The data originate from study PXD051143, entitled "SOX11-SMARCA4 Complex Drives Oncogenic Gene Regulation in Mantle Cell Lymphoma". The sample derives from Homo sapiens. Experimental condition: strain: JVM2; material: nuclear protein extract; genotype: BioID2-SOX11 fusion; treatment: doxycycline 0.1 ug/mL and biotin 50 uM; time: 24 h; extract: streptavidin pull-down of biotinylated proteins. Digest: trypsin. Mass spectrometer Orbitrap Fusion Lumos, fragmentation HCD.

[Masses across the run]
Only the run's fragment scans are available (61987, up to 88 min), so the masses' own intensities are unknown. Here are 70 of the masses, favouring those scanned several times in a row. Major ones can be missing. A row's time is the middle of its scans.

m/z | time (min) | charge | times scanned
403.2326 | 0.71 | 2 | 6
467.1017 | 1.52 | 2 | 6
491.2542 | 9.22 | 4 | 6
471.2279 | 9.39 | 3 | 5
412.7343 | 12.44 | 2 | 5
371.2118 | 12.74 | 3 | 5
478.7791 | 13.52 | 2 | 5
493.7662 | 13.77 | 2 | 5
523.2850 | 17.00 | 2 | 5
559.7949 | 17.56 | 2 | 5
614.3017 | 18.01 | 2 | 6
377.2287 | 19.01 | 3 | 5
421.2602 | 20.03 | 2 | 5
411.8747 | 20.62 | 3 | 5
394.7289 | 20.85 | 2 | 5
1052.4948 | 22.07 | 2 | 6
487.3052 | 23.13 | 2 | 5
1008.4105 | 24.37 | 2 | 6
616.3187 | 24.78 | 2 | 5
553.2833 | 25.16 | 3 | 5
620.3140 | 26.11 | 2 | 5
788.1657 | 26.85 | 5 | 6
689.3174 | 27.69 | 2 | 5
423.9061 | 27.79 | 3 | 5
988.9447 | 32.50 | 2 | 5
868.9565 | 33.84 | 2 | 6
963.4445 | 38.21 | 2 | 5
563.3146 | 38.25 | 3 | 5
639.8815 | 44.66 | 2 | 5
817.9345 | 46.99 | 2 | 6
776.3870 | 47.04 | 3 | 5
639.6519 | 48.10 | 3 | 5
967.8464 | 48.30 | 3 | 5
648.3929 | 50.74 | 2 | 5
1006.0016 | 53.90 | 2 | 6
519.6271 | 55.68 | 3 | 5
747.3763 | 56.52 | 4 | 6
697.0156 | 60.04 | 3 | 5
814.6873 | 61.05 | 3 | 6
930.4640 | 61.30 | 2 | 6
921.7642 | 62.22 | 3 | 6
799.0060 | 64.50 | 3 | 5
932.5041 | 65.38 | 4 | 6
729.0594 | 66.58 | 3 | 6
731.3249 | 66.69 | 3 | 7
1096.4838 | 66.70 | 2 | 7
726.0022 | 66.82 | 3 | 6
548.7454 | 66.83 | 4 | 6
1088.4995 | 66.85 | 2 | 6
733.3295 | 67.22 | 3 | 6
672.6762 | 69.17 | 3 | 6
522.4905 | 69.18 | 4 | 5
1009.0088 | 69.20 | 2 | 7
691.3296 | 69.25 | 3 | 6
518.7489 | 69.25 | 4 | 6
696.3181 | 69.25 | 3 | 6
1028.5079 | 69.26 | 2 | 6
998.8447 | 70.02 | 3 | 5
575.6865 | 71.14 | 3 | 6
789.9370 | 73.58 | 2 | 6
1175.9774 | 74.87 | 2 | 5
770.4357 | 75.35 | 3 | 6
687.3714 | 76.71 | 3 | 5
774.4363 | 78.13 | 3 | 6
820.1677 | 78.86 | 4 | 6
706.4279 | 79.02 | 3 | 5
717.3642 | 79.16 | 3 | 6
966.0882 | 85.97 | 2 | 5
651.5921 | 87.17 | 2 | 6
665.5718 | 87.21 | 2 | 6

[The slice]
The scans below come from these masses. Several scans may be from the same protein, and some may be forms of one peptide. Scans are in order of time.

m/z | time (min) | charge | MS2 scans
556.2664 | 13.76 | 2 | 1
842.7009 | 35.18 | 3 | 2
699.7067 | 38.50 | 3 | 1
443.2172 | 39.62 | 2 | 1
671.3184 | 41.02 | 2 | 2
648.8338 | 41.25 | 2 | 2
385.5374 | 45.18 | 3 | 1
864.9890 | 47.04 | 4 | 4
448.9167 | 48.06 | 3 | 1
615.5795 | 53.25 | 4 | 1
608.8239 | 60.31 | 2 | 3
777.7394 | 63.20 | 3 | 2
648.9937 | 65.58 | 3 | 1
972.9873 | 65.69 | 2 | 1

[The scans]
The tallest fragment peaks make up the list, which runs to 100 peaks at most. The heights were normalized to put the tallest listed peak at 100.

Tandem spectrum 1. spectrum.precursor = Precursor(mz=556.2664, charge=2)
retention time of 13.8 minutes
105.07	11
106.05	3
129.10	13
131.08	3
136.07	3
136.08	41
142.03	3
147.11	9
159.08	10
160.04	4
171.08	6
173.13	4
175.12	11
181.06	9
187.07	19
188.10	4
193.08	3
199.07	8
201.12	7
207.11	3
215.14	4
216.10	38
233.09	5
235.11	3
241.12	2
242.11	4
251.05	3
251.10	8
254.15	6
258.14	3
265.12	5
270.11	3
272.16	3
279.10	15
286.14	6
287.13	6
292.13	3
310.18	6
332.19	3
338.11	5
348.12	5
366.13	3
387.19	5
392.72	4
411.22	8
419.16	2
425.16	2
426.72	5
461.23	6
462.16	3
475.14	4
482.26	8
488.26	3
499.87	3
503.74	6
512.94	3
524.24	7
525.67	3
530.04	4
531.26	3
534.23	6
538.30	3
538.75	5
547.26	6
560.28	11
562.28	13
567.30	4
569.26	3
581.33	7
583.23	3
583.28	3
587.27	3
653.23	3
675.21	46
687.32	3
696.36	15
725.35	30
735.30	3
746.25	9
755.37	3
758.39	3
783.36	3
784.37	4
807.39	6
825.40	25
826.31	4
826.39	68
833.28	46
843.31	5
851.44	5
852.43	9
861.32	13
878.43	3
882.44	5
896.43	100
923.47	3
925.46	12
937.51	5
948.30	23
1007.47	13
What each peak is: 147.11 (y1 +K) | 310.18 (y2 +Y) | 411.22 (y3 +T) | 482.26 (y4 +A) | 581.33 (y5 +V) | 696.36 (y6 +D) | 825.40 (y7 +E) | 896.43 (y8 +A) | 216.10 (b2 +SQ) | 287.13 (b3 +A) | 129.10 (y1-H2O) | 807.39 (y7-H2O) | 878.43 (y8-H2O) | 1007.47 (y9-NH3) | 503.74 (y9-H2O^2) | 199.07 (b2-NH3) | 270.11 (b3-NH3) | 188.10 (a2) | 547.26 (parent-H2O^2) | 254.15 (VAT-H2O internal) | 272.16 (VAT internal) | 286.14 (DVA internal) | 387.19 (DVAT internal) | 136.08 (immonium Y)
Possible identities:
1) SQAEDVATYK	confident, 99%

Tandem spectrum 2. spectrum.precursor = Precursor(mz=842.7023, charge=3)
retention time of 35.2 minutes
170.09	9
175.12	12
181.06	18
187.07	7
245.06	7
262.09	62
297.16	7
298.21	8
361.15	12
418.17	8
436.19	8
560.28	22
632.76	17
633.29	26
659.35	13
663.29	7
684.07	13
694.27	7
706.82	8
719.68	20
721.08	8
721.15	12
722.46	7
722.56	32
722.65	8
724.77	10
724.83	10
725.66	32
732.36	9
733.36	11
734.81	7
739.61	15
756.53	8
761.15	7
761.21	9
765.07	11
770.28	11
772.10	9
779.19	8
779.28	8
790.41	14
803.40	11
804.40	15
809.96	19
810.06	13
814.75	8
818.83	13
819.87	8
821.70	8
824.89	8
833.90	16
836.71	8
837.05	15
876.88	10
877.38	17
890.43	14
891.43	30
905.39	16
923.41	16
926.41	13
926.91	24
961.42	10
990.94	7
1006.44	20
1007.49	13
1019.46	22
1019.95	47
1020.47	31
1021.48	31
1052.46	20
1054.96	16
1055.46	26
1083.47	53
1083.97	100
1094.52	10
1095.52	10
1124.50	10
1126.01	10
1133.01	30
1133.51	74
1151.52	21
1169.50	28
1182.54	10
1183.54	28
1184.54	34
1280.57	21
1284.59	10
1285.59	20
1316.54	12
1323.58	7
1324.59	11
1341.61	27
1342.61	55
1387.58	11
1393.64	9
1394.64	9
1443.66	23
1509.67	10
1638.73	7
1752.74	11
What each peak is: 436.19 (y3 +C(cam)EK) | 694.27 (y5 +EE) | 923.41 (y7 +TK) | 1052.46 (y8 +E) | 1151.52 (y9 +V) | 1280.57 (y10 +E) | 1393.64 (y11 +L) | 1752.74 (y14 +DED) | 876.88 (y14^2) | 926.41 (y15^2 +V) | 990.94 (y16^2 +E) | 1054.96 (y18^2 +AG) | 1083.47 (y19^2 +G) | 722.65 (y19^3) | 1133.01 (y20^2 +V) | 262.09 (b2 +NM(ox)) | 361.15 (b3 +V) | 418.17 (b4 +G) | 1133.51 (y9-H2O) | 1124.50 (y20-NH3^2) | 245.06 (b2-NH3) | 297.16 (b3-CH4SO) | 877.38 (y14^2 iso1) | 926.91 (y15^2 iso1) | 1055.46 (y18^2 iso1) | 1083.97 (y19^2 iso1) | 1394.64 (y11 iso1)
Possible identities:
1) NM(ox)VGAGEVDEDLEVETKEEC(cam)EK	confident, 99%

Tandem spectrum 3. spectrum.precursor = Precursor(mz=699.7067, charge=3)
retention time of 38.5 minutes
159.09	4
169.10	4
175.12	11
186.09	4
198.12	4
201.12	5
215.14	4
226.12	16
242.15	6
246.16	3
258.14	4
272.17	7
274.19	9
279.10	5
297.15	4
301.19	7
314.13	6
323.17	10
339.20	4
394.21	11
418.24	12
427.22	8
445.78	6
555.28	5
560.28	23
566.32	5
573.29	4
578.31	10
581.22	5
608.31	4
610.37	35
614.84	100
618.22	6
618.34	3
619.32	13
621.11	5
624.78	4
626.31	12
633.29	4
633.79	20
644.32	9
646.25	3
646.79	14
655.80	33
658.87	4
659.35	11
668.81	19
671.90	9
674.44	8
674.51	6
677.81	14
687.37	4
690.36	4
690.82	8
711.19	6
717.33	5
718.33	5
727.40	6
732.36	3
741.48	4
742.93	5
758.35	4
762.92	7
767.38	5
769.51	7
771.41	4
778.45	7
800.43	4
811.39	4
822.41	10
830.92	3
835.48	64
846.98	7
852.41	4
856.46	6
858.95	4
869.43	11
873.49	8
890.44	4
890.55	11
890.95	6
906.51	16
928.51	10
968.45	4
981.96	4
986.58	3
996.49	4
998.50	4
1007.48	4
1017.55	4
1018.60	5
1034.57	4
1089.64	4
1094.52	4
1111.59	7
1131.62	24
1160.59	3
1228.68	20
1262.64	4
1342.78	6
What each peak is: 175.12 (y1 +R) | 272.17 (y2 +P) | 610.37 (y5 +PLQ) | 835.48 (y7 +PQ) | 418.24 (y7^2) | 906.51 (y8 +A) | 1034.57 (y9 +Q) | 1131.62 (y10 +P) | 566.32 (y10^2) | 1228.68 (y11 +P) | 614.84 (y11^2) | 727.40 (y13^2 +PQ) | 762.92 (y14^2 +A) | 573.29 (b5) | 644.32 (b6 +A) | 869.43 (b8 +PQ) | 1262.64 (b12) | 1017.55 (y9-NH3) | 314.13 (b3-H2O) | 427.22 (b4-H2O) | 555.28 (b5-H2O) | 626.31 (b6-H2O) | 852.41 (b8-NH3) | 169.10 (AP internal) | 198.12 (PQ-CO internal) | 215.14 (TL internal) | 226.12 (PQ internal) | 242.15 (LQ internal) | 297.15 (QAP internal) | 323.17 (PQP internal) | 339.20 (QPL internal) | 394.21 (APQP internal) | 619.32 (PQPPQA internal)
Possible identities:
1) ETTLQAPQPPQAPQPLQPR	confident, 99%
Likely interfering peptide: GDAALQAQPGVAGAPPVLHSIK (3+, m/z 699.72): 890.55 (y8) | 1018.60 (y10) | 1089.64 (y11) | 1342.78 (y14)

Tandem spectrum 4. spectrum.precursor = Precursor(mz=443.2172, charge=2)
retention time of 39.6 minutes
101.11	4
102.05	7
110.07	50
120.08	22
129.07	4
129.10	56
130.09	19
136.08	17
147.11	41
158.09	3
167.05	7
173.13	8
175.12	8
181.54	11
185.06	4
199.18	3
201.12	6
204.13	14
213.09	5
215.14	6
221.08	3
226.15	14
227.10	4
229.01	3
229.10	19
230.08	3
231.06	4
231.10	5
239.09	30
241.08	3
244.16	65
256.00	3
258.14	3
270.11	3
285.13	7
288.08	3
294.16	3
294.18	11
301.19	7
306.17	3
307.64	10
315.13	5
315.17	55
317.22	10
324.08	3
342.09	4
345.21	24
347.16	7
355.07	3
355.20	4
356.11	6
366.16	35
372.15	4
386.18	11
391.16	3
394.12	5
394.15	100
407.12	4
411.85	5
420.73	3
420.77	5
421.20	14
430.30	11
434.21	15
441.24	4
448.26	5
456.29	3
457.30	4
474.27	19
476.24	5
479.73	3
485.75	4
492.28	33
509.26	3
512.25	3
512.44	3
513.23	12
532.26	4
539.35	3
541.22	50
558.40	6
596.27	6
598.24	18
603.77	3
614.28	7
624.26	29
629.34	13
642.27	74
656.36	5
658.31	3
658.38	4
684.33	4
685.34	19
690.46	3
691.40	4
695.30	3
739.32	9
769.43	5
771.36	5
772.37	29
What each peak is: 147.11 (y1 +K) | 244.16 (y2 +P) | 345.21 (y3 +T) | 492.28 (y4 +F) | 629.34 (y5 +H) | 315.17 (y5^2) | 394.15 (b3 +C(pyrocam)LH) | 541.22 (b4 +F) | 642.27 (b5 +T) | 739.32 (b6 +P) | 129.10 (y1-H2O) | 130.09 (y1-NH3) | 226.15 (y2-H2O) | 474.27 (y4-H2O) | 306.17 (y5-H2O^2) | 624.26 (b5-H2O) | 229.10 (a2) | 366.16 (a3) | 513.23 (a4) | 614.28 (a5) | 434.21 (parent-H2O^2) | 285.13 (HF internal) | 386.18 (HFT internal) | 101.11 (immonium K) | 110.07 (immonium H) | 120.08 (immonium F)
Possible identities:
1) C(pyrocam)LHFTPK	likely, 75%
2) other	unlikely, 25%

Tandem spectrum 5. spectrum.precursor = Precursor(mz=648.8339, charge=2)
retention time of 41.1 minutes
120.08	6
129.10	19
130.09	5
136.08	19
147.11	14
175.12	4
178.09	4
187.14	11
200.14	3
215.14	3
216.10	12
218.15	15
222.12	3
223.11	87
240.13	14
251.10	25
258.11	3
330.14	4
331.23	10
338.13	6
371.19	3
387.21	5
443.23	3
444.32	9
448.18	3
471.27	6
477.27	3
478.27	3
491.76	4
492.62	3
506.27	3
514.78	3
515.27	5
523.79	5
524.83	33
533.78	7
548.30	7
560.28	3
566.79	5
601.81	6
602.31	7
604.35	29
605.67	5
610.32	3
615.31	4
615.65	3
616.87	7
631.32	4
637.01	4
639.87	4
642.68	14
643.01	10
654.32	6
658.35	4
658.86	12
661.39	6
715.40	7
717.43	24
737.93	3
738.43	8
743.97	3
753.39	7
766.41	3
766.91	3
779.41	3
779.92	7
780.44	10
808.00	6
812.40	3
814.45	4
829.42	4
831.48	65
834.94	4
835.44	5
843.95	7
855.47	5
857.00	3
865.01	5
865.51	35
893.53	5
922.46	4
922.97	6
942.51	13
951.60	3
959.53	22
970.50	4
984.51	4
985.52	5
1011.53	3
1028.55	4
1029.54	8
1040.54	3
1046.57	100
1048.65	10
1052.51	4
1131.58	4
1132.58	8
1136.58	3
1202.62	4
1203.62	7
What each peak is: 147.11 (y1 +K) | 218.15 (y2 +A) | 331.23 (y3 +L) | 444.32 (y4 +L) | 604.35 (y5 +C(cam)) | 717.43 (y6 +L) | 831.48 (y7 +N) | 959.53 (y8 +Q) | 1046.57 (y9 +S) | 523.79 (y9^2) | 251.10 (b2 +SY) | 338.13 (b3 +S) | 129.10 (y1-H2O) | 130.09 (y1-NH3) | 200.14 (y2-H2O) | 814.45 (y7-NH3) | 942.51 (y8-NH3) | 1028.55 (y9-H2O) | 1029.54 (y9-NH3) | 514.78 (y9-H2O^2) | 515.27 (y9-NH3^2) | 448.18 (b4-H2O) | 223.11 (a2) | 216.10 (SQ internal) | 330.14 (SQN internal) | 387.21 (LC(cam)L internal) | 443.23 (SQNL internal) | 136.08 (immonium Y)
Possible identities:
1) SYSQNLC(cam)LLAK	confident, 99%
Likely interfering peptide: RPLDDGVGNQLGALVHQR (3+, m/z 649.02): 175.12 (y1) | 654.32 (b6) | 753.39 (b7) | 780.44 (y7) | 893.53 (y8) | 1052.51 (b10)

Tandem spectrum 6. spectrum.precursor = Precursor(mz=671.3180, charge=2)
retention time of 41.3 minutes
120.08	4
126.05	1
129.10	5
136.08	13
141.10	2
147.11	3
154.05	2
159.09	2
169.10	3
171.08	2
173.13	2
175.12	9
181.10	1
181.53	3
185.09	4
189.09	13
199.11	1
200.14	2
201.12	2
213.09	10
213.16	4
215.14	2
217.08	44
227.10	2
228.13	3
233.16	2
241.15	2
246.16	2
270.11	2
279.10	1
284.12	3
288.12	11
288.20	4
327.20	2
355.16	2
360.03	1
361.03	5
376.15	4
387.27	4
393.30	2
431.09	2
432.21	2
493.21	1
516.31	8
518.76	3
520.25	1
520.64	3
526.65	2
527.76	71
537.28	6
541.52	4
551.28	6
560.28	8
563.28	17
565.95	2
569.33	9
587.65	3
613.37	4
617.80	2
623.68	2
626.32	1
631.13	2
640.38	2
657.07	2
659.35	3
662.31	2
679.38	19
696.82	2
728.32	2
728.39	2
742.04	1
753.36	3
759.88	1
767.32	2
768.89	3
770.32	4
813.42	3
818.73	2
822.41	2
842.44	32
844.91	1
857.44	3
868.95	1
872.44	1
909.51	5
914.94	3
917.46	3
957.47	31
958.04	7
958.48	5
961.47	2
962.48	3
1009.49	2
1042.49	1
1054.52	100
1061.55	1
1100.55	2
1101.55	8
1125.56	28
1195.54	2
What each peak is: 175.12 (y1 +R) | 288.20 (y2 +I) | 387.27 (y3 +V) | 516.31 (y4 +E) | 679.38 (y5 +Y) | 842.44 (y6 +Y) | 957.47 (y7 +D) | 1054.52 (y8 +P) | 527.76 (y8^2) | 1125.56 (y9 +A) | 563.28 (y9^2) | 217.08 (b2 +SE) | 288.12 (b3 +A) | 518.76 (y8-H2O^2) | 270.11 (b3-H2O) | 189.09 (a2) | 141.10 (AP-CO internal) | 169.10 (AP internal) | 185.09 (PD-CO internal) | 213.09 (PD internal) | 213.16 (VI internal) | 279.10 (DY internal) | 284.12 (APD internal) | 376.15 (PDY internal) | 767.32 (PDYYEV internal) | 136.08 (immonium Y)
Possible identities:
1) SEAPDYYEVIR	confident, 99%

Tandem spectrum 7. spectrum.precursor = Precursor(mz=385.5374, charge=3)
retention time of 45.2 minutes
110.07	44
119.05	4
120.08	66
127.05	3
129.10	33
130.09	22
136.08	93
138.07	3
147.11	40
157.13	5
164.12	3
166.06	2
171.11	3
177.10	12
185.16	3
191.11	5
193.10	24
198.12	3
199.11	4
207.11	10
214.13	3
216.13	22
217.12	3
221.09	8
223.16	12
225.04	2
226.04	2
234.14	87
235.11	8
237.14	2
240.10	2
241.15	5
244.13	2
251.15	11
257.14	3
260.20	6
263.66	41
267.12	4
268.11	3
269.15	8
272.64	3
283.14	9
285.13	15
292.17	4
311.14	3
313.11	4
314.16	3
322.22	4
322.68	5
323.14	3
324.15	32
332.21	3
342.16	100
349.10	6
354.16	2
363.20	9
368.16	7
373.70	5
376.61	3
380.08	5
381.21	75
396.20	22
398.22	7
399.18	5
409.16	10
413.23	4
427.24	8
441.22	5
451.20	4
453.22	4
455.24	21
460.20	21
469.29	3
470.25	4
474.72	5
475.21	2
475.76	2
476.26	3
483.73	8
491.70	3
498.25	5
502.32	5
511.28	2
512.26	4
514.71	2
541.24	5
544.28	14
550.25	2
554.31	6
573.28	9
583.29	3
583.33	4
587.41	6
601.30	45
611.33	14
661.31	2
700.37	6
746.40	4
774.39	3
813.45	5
What each peak is: 147.11 (y1 +K) | 234.14 (y2 +S) | 381.21 (y3 +F) | 191.11 (y3^2) | 544.28 (y4 +Y) | 272.64 (y4^2) | 601.30 (y5 +G) | 700.37 (y6 +V) | 813.45 (y7 +I) | 475.76 (y8^2 +H) | 342.16 (b3 +GFH) | 455.24 (b4 +I) | 554.31 (b5 +V) | 611.33 (b6 +G) | 774.39 (b7 +Y) | 129.10 (y1-H2O) | 130.09 (y1-NH3) | 216.13 (y2-H2O) | 217.12 (y2-NH3) | 363.20 (y3-H2O) | 583.29 (y5-H2O) | 324.15 (b3-H2O) | 177.10 (a2) | 314.16 (a3) | 427.24 (a4) | 583.33 (a6) | 746.40 (a7) | 193.10 (GY-CO internal) | 207.11 (FS-CO internal) | 221.09 (GY internal) | 223.16 (HI-CO internal) | 235.11 (FS internal) | 251.15 (HI internal) | 257.14 (FH-CO internal) | 283.14 (YF-CO internal) | 285.13 (FH internal) | 311.14 (YF internal) | 368.16 (GYF internal) | 398.22 (FHI internal) | 110.07 (immonium H) | 120.08 (immonium F) | 136.08 (immonium Y)
Possible identities:
1) GFHIVGYFSK	confident, 99%

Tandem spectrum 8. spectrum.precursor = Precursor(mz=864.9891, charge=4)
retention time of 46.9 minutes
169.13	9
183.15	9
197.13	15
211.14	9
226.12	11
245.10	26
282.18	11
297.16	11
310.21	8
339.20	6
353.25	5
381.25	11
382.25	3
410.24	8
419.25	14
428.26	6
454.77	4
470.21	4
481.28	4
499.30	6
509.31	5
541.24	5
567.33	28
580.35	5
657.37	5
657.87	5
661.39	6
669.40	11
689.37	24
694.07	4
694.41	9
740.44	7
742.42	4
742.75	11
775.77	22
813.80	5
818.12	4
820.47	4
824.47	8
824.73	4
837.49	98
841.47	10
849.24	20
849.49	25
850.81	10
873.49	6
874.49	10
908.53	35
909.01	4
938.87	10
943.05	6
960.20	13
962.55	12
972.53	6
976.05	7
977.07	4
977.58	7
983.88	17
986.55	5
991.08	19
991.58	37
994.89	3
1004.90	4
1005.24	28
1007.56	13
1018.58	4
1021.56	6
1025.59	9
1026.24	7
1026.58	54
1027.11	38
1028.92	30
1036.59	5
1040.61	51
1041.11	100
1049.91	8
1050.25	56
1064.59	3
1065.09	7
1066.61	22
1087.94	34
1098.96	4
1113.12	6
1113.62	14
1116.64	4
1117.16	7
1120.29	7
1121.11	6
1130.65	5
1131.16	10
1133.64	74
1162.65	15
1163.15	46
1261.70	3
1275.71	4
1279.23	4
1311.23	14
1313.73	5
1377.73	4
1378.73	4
What each peak is: no ion series assigned
Possible identities: no reliable match

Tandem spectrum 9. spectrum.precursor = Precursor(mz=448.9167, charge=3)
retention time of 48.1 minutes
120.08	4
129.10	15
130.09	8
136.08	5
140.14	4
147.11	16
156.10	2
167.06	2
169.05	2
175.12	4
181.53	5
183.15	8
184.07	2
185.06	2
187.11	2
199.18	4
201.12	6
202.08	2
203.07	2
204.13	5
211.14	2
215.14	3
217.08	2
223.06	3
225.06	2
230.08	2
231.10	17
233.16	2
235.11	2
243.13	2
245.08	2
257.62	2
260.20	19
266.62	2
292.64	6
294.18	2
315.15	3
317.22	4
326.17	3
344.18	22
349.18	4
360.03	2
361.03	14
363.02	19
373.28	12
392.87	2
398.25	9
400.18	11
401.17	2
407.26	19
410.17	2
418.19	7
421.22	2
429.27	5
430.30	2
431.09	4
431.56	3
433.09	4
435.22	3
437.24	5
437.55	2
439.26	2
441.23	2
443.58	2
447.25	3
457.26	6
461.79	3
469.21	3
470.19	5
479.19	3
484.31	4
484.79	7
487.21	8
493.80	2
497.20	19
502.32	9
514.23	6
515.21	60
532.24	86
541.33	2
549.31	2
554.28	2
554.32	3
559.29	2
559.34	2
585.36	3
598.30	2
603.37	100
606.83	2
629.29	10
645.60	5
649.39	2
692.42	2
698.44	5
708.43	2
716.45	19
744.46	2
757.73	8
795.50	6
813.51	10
What each peak is: 147.11 (y1 +K) | 260.20 (y2 +L) | 373.28 (y3 +I) | 502.32 (y4 +E) | 603.37 (y5 +T) | 716.45 (y6 +L) | 813.51 (y7 +P) | 407.26 (y7^2) | 418.19 (b4) | 532.24 (b5 +N) | 266.62 (b5^2) | 629.29 (b6 +P) | 315.15 (b6^2) | 129.10 (y1-H2O) | 130.09 (y1-NH3) | 484.31 (y4-H2O) | 585.36 (y5-H2O) | 698.44 (y6-H2O) | 795.50 (y7-H2O) | 398.25 (y7-H2O^2) | 400.18 (b4-H2O) | 401.17 (b4-NH3) | 514.23 (b5-H2O) | 515.21 (b5-NH3) | 257.62 (b5-H2O^2) | 183.15 (PL-CO internal) | 184.07 (SN-H2O internal) | 185.06 (SD-H2O internal) | 202.08 (SN internal) | 203.07 (SD internal) | 211.14 (PL internal) | 215.14 (LT internal) | 231.10 (TE internal) | 243.13 (EI internal) | 326.17 (LTE-H2O internal) | 344.18 (LTE internal) | 441.23 (PLTE internal) | 457.26 (LTEI internal) | 554.32 (PLTEI internal)
Possible identities:
1) KSDSNPLTEILK	confident, 99%

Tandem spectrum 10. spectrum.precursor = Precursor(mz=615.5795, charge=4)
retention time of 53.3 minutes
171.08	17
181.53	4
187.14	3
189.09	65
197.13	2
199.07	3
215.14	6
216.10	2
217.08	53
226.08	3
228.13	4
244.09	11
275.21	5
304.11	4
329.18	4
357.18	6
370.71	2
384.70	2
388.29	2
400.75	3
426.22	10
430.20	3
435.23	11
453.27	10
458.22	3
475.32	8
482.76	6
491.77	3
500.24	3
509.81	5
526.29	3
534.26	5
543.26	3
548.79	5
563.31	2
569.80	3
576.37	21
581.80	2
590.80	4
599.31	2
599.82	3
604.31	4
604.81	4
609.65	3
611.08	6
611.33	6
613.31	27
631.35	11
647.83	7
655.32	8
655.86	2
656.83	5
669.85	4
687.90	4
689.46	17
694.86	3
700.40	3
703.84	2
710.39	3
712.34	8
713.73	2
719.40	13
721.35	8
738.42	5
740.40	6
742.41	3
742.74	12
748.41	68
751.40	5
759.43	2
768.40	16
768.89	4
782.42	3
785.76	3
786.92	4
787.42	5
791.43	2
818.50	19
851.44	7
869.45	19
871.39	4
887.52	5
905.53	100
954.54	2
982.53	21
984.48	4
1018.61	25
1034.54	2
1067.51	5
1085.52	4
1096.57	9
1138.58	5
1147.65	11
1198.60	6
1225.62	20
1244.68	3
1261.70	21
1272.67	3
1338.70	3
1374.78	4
What each peak is: 275.21 (y2 +KK) | 388.29 (y3 +I) | 475.32 (y4 +S) | 576.37 (y5 +T) | 689.46 (y6 +I) | 818.50 (y7 +E) | 905.53 (y8 +S) | 453.27 (y8^2) | 1018.61 (y9 +I) | 509.81 (y9^2) | 1147.65 (y10 +E) | 1261.70 (y11 +N) | 631.35 (y11^2) | 1374.78 (y12 +I) | 687.90 (y12^2) | 738.42 (y13^2 +T) | 700.40 (y18^3) | 719.40 (y19^3 +G) | 748.41 (y20^3 +S) | 791.43 (y21^3 +E) | 217.08 (b2 +SE) | 304.11 (b3 +S) | 871.39 (b8) | 984.48 (b9 +I) | 1085.52 (b10 +T) | 543.26 (b10^2) | 1198.60 (b11 +I) | 656.83 (b12^2 +N) | 721.35 (b13^2 +E) | 400.75 (y7-H2O^2) | 887.52 (y8-H2O) | 1244.68 (y11-NH3) | 199.07 (b2-H2O) | 1067.51 (b10-H2O) | 534.26 (b10-H2O^2) | 590.80 (b11-H2O^2) | 647.83 (b12-H2O^2) | 712.34 (b13-H2O^2) | 768.89 (b14-H2O^2) | 189.09 (a2) | 611.08 (parent-H2O^4) | 611.33 (parent-NH3^4) | 187.14 (IT-CO internal) | 197.13 (IT-H2O internal) | 215.14 (IT internal) | 216.10 (NE-CO internal) | 226.08 (NE-H2O internal) | 228.13 (IN internal) | 244.09 (NE internal) | 329.18 (TIN internal) | 357.18 (INE internal) | 430.20 (SGER internal) | 458.22 (TINE internal)
Possible identities:
1) SESGERPQITINEISEITSIKK	confident, 99%

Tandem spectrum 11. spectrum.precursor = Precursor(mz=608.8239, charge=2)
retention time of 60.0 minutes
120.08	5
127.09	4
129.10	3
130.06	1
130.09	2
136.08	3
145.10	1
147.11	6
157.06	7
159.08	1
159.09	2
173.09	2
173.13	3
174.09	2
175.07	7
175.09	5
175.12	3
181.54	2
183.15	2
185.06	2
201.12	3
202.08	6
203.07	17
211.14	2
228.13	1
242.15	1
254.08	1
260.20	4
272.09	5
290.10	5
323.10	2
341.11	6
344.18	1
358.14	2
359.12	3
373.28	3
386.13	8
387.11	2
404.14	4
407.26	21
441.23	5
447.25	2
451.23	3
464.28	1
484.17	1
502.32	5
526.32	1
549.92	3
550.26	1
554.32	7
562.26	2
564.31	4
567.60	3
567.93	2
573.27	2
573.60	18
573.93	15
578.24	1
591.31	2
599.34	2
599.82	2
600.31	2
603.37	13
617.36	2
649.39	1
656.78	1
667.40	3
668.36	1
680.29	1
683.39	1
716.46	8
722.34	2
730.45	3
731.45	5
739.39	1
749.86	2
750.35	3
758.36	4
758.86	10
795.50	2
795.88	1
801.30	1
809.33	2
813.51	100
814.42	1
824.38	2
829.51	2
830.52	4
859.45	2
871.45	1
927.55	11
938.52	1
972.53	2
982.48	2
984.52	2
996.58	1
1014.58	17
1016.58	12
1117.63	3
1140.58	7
Relative to scan 9, this peptide measures about 128.10 Da lighter. Recurring here: that scan's y1, y2, y3, y4, y5, y6, y7 and y7^2. Shifted by that mass: scan 9's b4 to 290.10 (b3 here), b5 to 404.14 (b4 here).
What each peak is: 147.11 (y1 +K) | 260.20 (y2 +L) | 373.28 (y3 +I) | 502.32 (y4 +E) | 603.37 (y5 +T) | 716.46 (y6 +L) | 813.51 (y7 +P) | 407.26 (y7^2) | 927.55 (y8 +N) | 464.28 (y8^2) | 1014.58 (y9 +S) | 203.07 (b2 +SD) | 290.10 (b3 +S) | 404.14 (b4 +N) | 129.10 (y1-H2O) | 130.09 (y1-NH3) | 795.50 (y7-H2O) | 996.58 (y9-H2O) | 185.06 (b2-H2O) | 272.09 (b3-H2O) | 386.13 (b4-H2O) | 387.11 (b4-NH3) | 484.17 (b5-NH3) | 175.07 (a2) | 599.82 (parent-H2O^2) | 600.31 (parent-NH3^2) | 174.09 (SN-CO internal) | 183.15 (PL-CO internal) | 202.08 (SN internal) | 211.14 (PL internal) | 344.18 (LTE internal) | 441.23 (PLTE internal) | 554.32 (PLTEI internal) | 667.40 (PLTEIL internal)
Possible identities:
1) SDSNPLTEILK	confident, 99%

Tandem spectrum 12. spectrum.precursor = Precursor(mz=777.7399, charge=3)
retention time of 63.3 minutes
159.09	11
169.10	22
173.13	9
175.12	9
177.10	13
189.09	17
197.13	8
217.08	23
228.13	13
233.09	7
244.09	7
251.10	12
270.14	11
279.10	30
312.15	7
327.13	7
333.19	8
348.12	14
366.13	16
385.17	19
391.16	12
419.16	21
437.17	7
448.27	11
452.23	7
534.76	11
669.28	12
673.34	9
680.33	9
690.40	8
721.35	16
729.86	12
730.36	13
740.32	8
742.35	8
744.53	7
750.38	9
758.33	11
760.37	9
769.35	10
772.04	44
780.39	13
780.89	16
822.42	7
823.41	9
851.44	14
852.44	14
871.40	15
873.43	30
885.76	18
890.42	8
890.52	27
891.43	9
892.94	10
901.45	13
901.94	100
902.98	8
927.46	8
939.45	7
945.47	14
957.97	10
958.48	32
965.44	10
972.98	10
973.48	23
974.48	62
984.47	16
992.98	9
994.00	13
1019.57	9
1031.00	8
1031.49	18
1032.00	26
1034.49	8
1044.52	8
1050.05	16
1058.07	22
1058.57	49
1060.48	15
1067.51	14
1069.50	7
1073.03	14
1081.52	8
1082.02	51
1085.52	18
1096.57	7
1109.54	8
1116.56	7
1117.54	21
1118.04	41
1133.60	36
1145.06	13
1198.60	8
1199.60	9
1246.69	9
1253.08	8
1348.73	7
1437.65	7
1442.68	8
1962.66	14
Relative to scan 10, this peptide measures about 128.09 Da lighter. Recurring here: that scan's b2, b8, b9, b10, b11 and b13^2. Moved by the same mass: scan 10's y5 to 448.27 (y4 here), y7 to 690.40 (y6 here), y9 to 890.52 (y8 here), y10 to 1019.57 (y9 here), y11 to 1133.60 (y10 here).
What each peak is: 448.27 (y4) | 690.40 (y6 +EI) | 890.52 (y8 +IS) | 1019.57 (y9 +E) | 1133.60 (y10 +N) | 1246.69 (y11 +I) | 1058.07 (y19^2) | 217.08 (b2 +SE) | 871.40 (b8) | 984.47 (b9 +I) | 1085.52 (b10 +T) | 1198.60 (b11 +I) | 721.35 (b13^2 +NE) | 1116.56 (y10-NH3) | 1067.51 (b10-H2O) | 189.09 (a2) | 1058.57 (y19^2 iso1)
Possible identities:
1) SESGERPQITINEISEITSIK	confident, 99%

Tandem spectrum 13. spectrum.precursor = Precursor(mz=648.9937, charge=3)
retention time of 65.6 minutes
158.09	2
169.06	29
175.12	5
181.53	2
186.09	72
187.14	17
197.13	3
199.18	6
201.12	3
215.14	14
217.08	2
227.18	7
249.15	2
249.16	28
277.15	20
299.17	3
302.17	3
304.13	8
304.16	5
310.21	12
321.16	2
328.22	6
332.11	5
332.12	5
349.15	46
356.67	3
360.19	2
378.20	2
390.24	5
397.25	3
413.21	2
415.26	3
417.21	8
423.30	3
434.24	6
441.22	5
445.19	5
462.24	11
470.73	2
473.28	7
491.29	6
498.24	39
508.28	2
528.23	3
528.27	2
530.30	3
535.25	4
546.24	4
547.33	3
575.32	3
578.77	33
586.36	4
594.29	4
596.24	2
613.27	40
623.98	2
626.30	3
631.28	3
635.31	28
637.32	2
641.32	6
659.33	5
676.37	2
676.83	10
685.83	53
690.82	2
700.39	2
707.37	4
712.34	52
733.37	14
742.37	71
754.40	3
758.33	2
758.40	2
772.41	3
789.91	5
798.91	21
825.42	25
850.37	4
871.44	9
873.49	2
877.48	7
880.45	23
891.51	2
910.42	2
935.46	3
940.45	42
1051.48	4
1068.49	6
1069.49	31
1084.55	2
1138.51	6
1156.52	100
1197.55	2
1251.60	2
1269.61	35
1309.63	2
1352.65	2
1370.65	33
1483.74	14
What each peak is: 175.12 (y1 +R) | 304.16 (y2 +E) | 441.22 (y3 +H) | 498.24 (y4 +G) | 613.27 (y5 +D) | 712.34 (y6 +V) | 356.67 (y6^2) | 825.42 (y7 +I) | 940.45 (y8 +D) | 470.73 (y8^2) | 1069.49 (y9 +E) | 535.25 (y9^2) | 1156.52 (y10 +S) | 578.77 (y10^2) | 1269.61 (y11 +L) | 635.31 (y11^2) | 1370.65 (y12 +T) | 685.83 (y12^2) | 1483.74 (y13 +L) | 742.37 (y13^2) | 798.91 (y14^2 +I) | 880.45 (y15^2 +Y) | 186.09 (b2 +GQ) | 349.15 (b3 +Y) | 462.24 (b4 +I) | 575.32 (b5 +L) | 676.37 (b6 +T) | 596.24 (y5-NH3) | 1051.48 (y9-H2O) | 1138.51 (y10-H2O) | 1251.60 (y11-H2O) | 626.30 (y11-H2O^2) | 1352.65 (y12-H2O) | 676.83 (y12-H2O^2) | 733.37 (y13-H2O^2) | 789.91 (y14-H2O^2) | 871.44 (y15-H2O^2) | 935.46 (y16-H2O^2) | 169.06 (b2-NH3) | 332.12 (b3-NH3) | 158.09 (a2) | 321.16 (a3) | 434.24 (a4) | 547.33 (a5) | 187.14 (LT-CO internal) | 197.13 (LT-H2O internal) | 199.18 (IL-CO internal) | 201.12 (LS internal) | 215.14 (LT internal) | 217.08 (SE internal) | 227.18 (IL internal) | 249.16 (YI-CO internal) | 277.15 (YI internal) | 302.17 (TLS internal) | 310.21 (ILT-H2O internal) | 328.22 (ILT internal) | 332.11 (SED internal) | 390.24 (YIL internal) | 415.26 (LTLS internal) | 445.19 (LSED internal) | 491.29 (YILT internal)
Possible identities:
1) GQYILTLSEDIVDGHER	confident, 99%

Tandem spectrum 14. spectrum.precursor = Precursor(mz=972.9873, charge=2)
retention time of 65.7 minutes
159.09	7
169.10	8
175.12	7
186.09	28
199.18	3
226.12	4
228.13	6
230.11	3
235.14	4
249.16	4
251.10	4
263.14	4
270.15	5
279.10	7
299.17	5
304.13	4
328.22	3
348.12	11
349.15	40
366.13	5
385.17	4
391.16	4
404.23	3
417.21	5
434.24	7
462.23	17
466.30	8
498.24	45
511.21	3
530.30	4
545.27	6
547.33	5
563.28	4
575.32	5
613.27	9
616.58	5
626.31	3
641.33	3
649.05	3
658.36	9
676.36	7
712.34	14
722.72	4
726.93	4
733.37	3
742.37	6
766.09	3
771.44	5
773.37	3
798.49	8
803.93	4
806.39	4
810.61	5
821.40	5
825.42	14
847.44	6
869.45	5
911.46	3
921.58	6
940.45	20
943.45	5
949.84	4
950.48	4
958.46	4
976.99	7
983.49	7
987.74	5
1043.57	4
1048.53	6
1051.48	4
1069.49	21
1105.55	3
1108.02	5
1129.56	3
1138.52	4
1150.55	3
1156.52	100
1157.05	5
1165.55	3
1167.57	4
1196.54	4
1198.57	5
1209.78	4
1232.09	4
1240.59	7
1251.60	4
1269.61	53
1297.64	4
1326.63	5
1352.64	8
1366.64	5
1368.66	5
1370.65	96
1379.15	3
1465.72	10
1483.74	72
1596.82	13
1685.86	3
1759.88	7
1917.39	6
The same neutral mass as scan 13, at another charge and at about the same time. The peaks in common include scan 13's y7, y8, y9, y10, y11, y12, y13 and y13^2.
What each peak is: 175.12 (y1 +R) | 498.24 (y4 +GHE) | 613.27 (y5 +D) | 712.34 (y6 +V) | 825.42 (y7 +I) | 940.45 (y8 +D) | 1069.49 (y9 +E) | 1156.52 (y10 +S) | 1269.61 (y11 +L) | 1370.65 (y12 +T) | 1483.74 (y13 +L) | 742.37 (y13^2) | 1596.82 (y14 +I) | 1759.88 (y15 +Y) | 186.09 (b2 +GQ) | 349.15 (b3 +Y) | 462.23 (b4 +I) | 575.32 (b5 +L) | 676.36 (b6 +T) | 821.40 (b15^2) | 1051.48 (y9-H2O) | 1138.52 (y10-H2O) | 1251.60 (y11-H2O) | 626.31 (y11-H2O^2) | 1352.64 (y12-H2O) | 1465.72 (y13-H2O) | 733.37 (y13-H2O^2) | 658.36 (b6-H2O) | 771.44 (b7-H2O) | 434.24 (a4) | 547.33 (a5) | 328.22 (ILT internal)
Possible identities:
1) GQYILTLSEDIVDGHER	confident, 99%

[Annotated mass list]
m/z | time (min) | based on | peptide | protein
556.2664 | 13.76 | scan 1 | SQAEDVATYK | KAT2A
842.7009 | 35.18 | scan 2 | NM(ox)VGAGEVDEDLEVETKEEC(cam)EK | RBM17
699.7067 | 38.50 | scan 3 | ETTLQAPQPPQAPQPLQPR | a variant or close relative of PPHLN1
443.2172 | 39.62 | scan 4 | C(pyrocam)LHFTPK (uncertain) | KAT5, if the peptide is right
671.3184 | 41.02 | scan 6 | SEAPDYYEVIR | KAT2A
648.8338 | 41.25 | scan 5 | SYSQNLC(cam)LLAK | KAT5
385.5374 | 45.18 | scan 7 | GFHIVGYFSK | KAT5
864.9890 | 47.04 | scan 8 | unassigned | -
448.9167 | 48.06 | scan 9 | KSDSNPLTEILK | RBM17
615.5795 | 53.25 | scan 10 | SESGERPQITINEISEITSIKK | KAT5
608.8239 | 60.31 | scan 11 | SDSNPLTEILK | RBM17
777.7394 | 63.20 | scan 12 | SESGERPQITINEISEITSIK | KAT5
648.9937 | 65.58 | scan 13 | GQYILTLSEDIVDGHER | KAT5
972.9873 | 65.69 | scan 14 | GQYILTLSEDIVDGHER | KAT5

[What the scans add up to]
- Scans 1 and 6: 2 peptides of Histone acetyltransferase KAT2A (KAT2A, Q92830). These scans cover residues 280-289 and 760-770 of its 837 residues.
- Scans 2, 9 and 11: 3 peptides of Splicing factor 45 (RBM17, Q96I25). These scans cover residues 290-301 and 311-332 of its 401 residues.
- Scans 5, 7, 10, 12, 13 and 14: 5 peptides of Histone acetyltransferase KAT5 (KAT5, Q92993). These scans cover residues 311-321, 348-357, 431-452 and 470-486 of its 513 residues. Scan 4 may belong here too.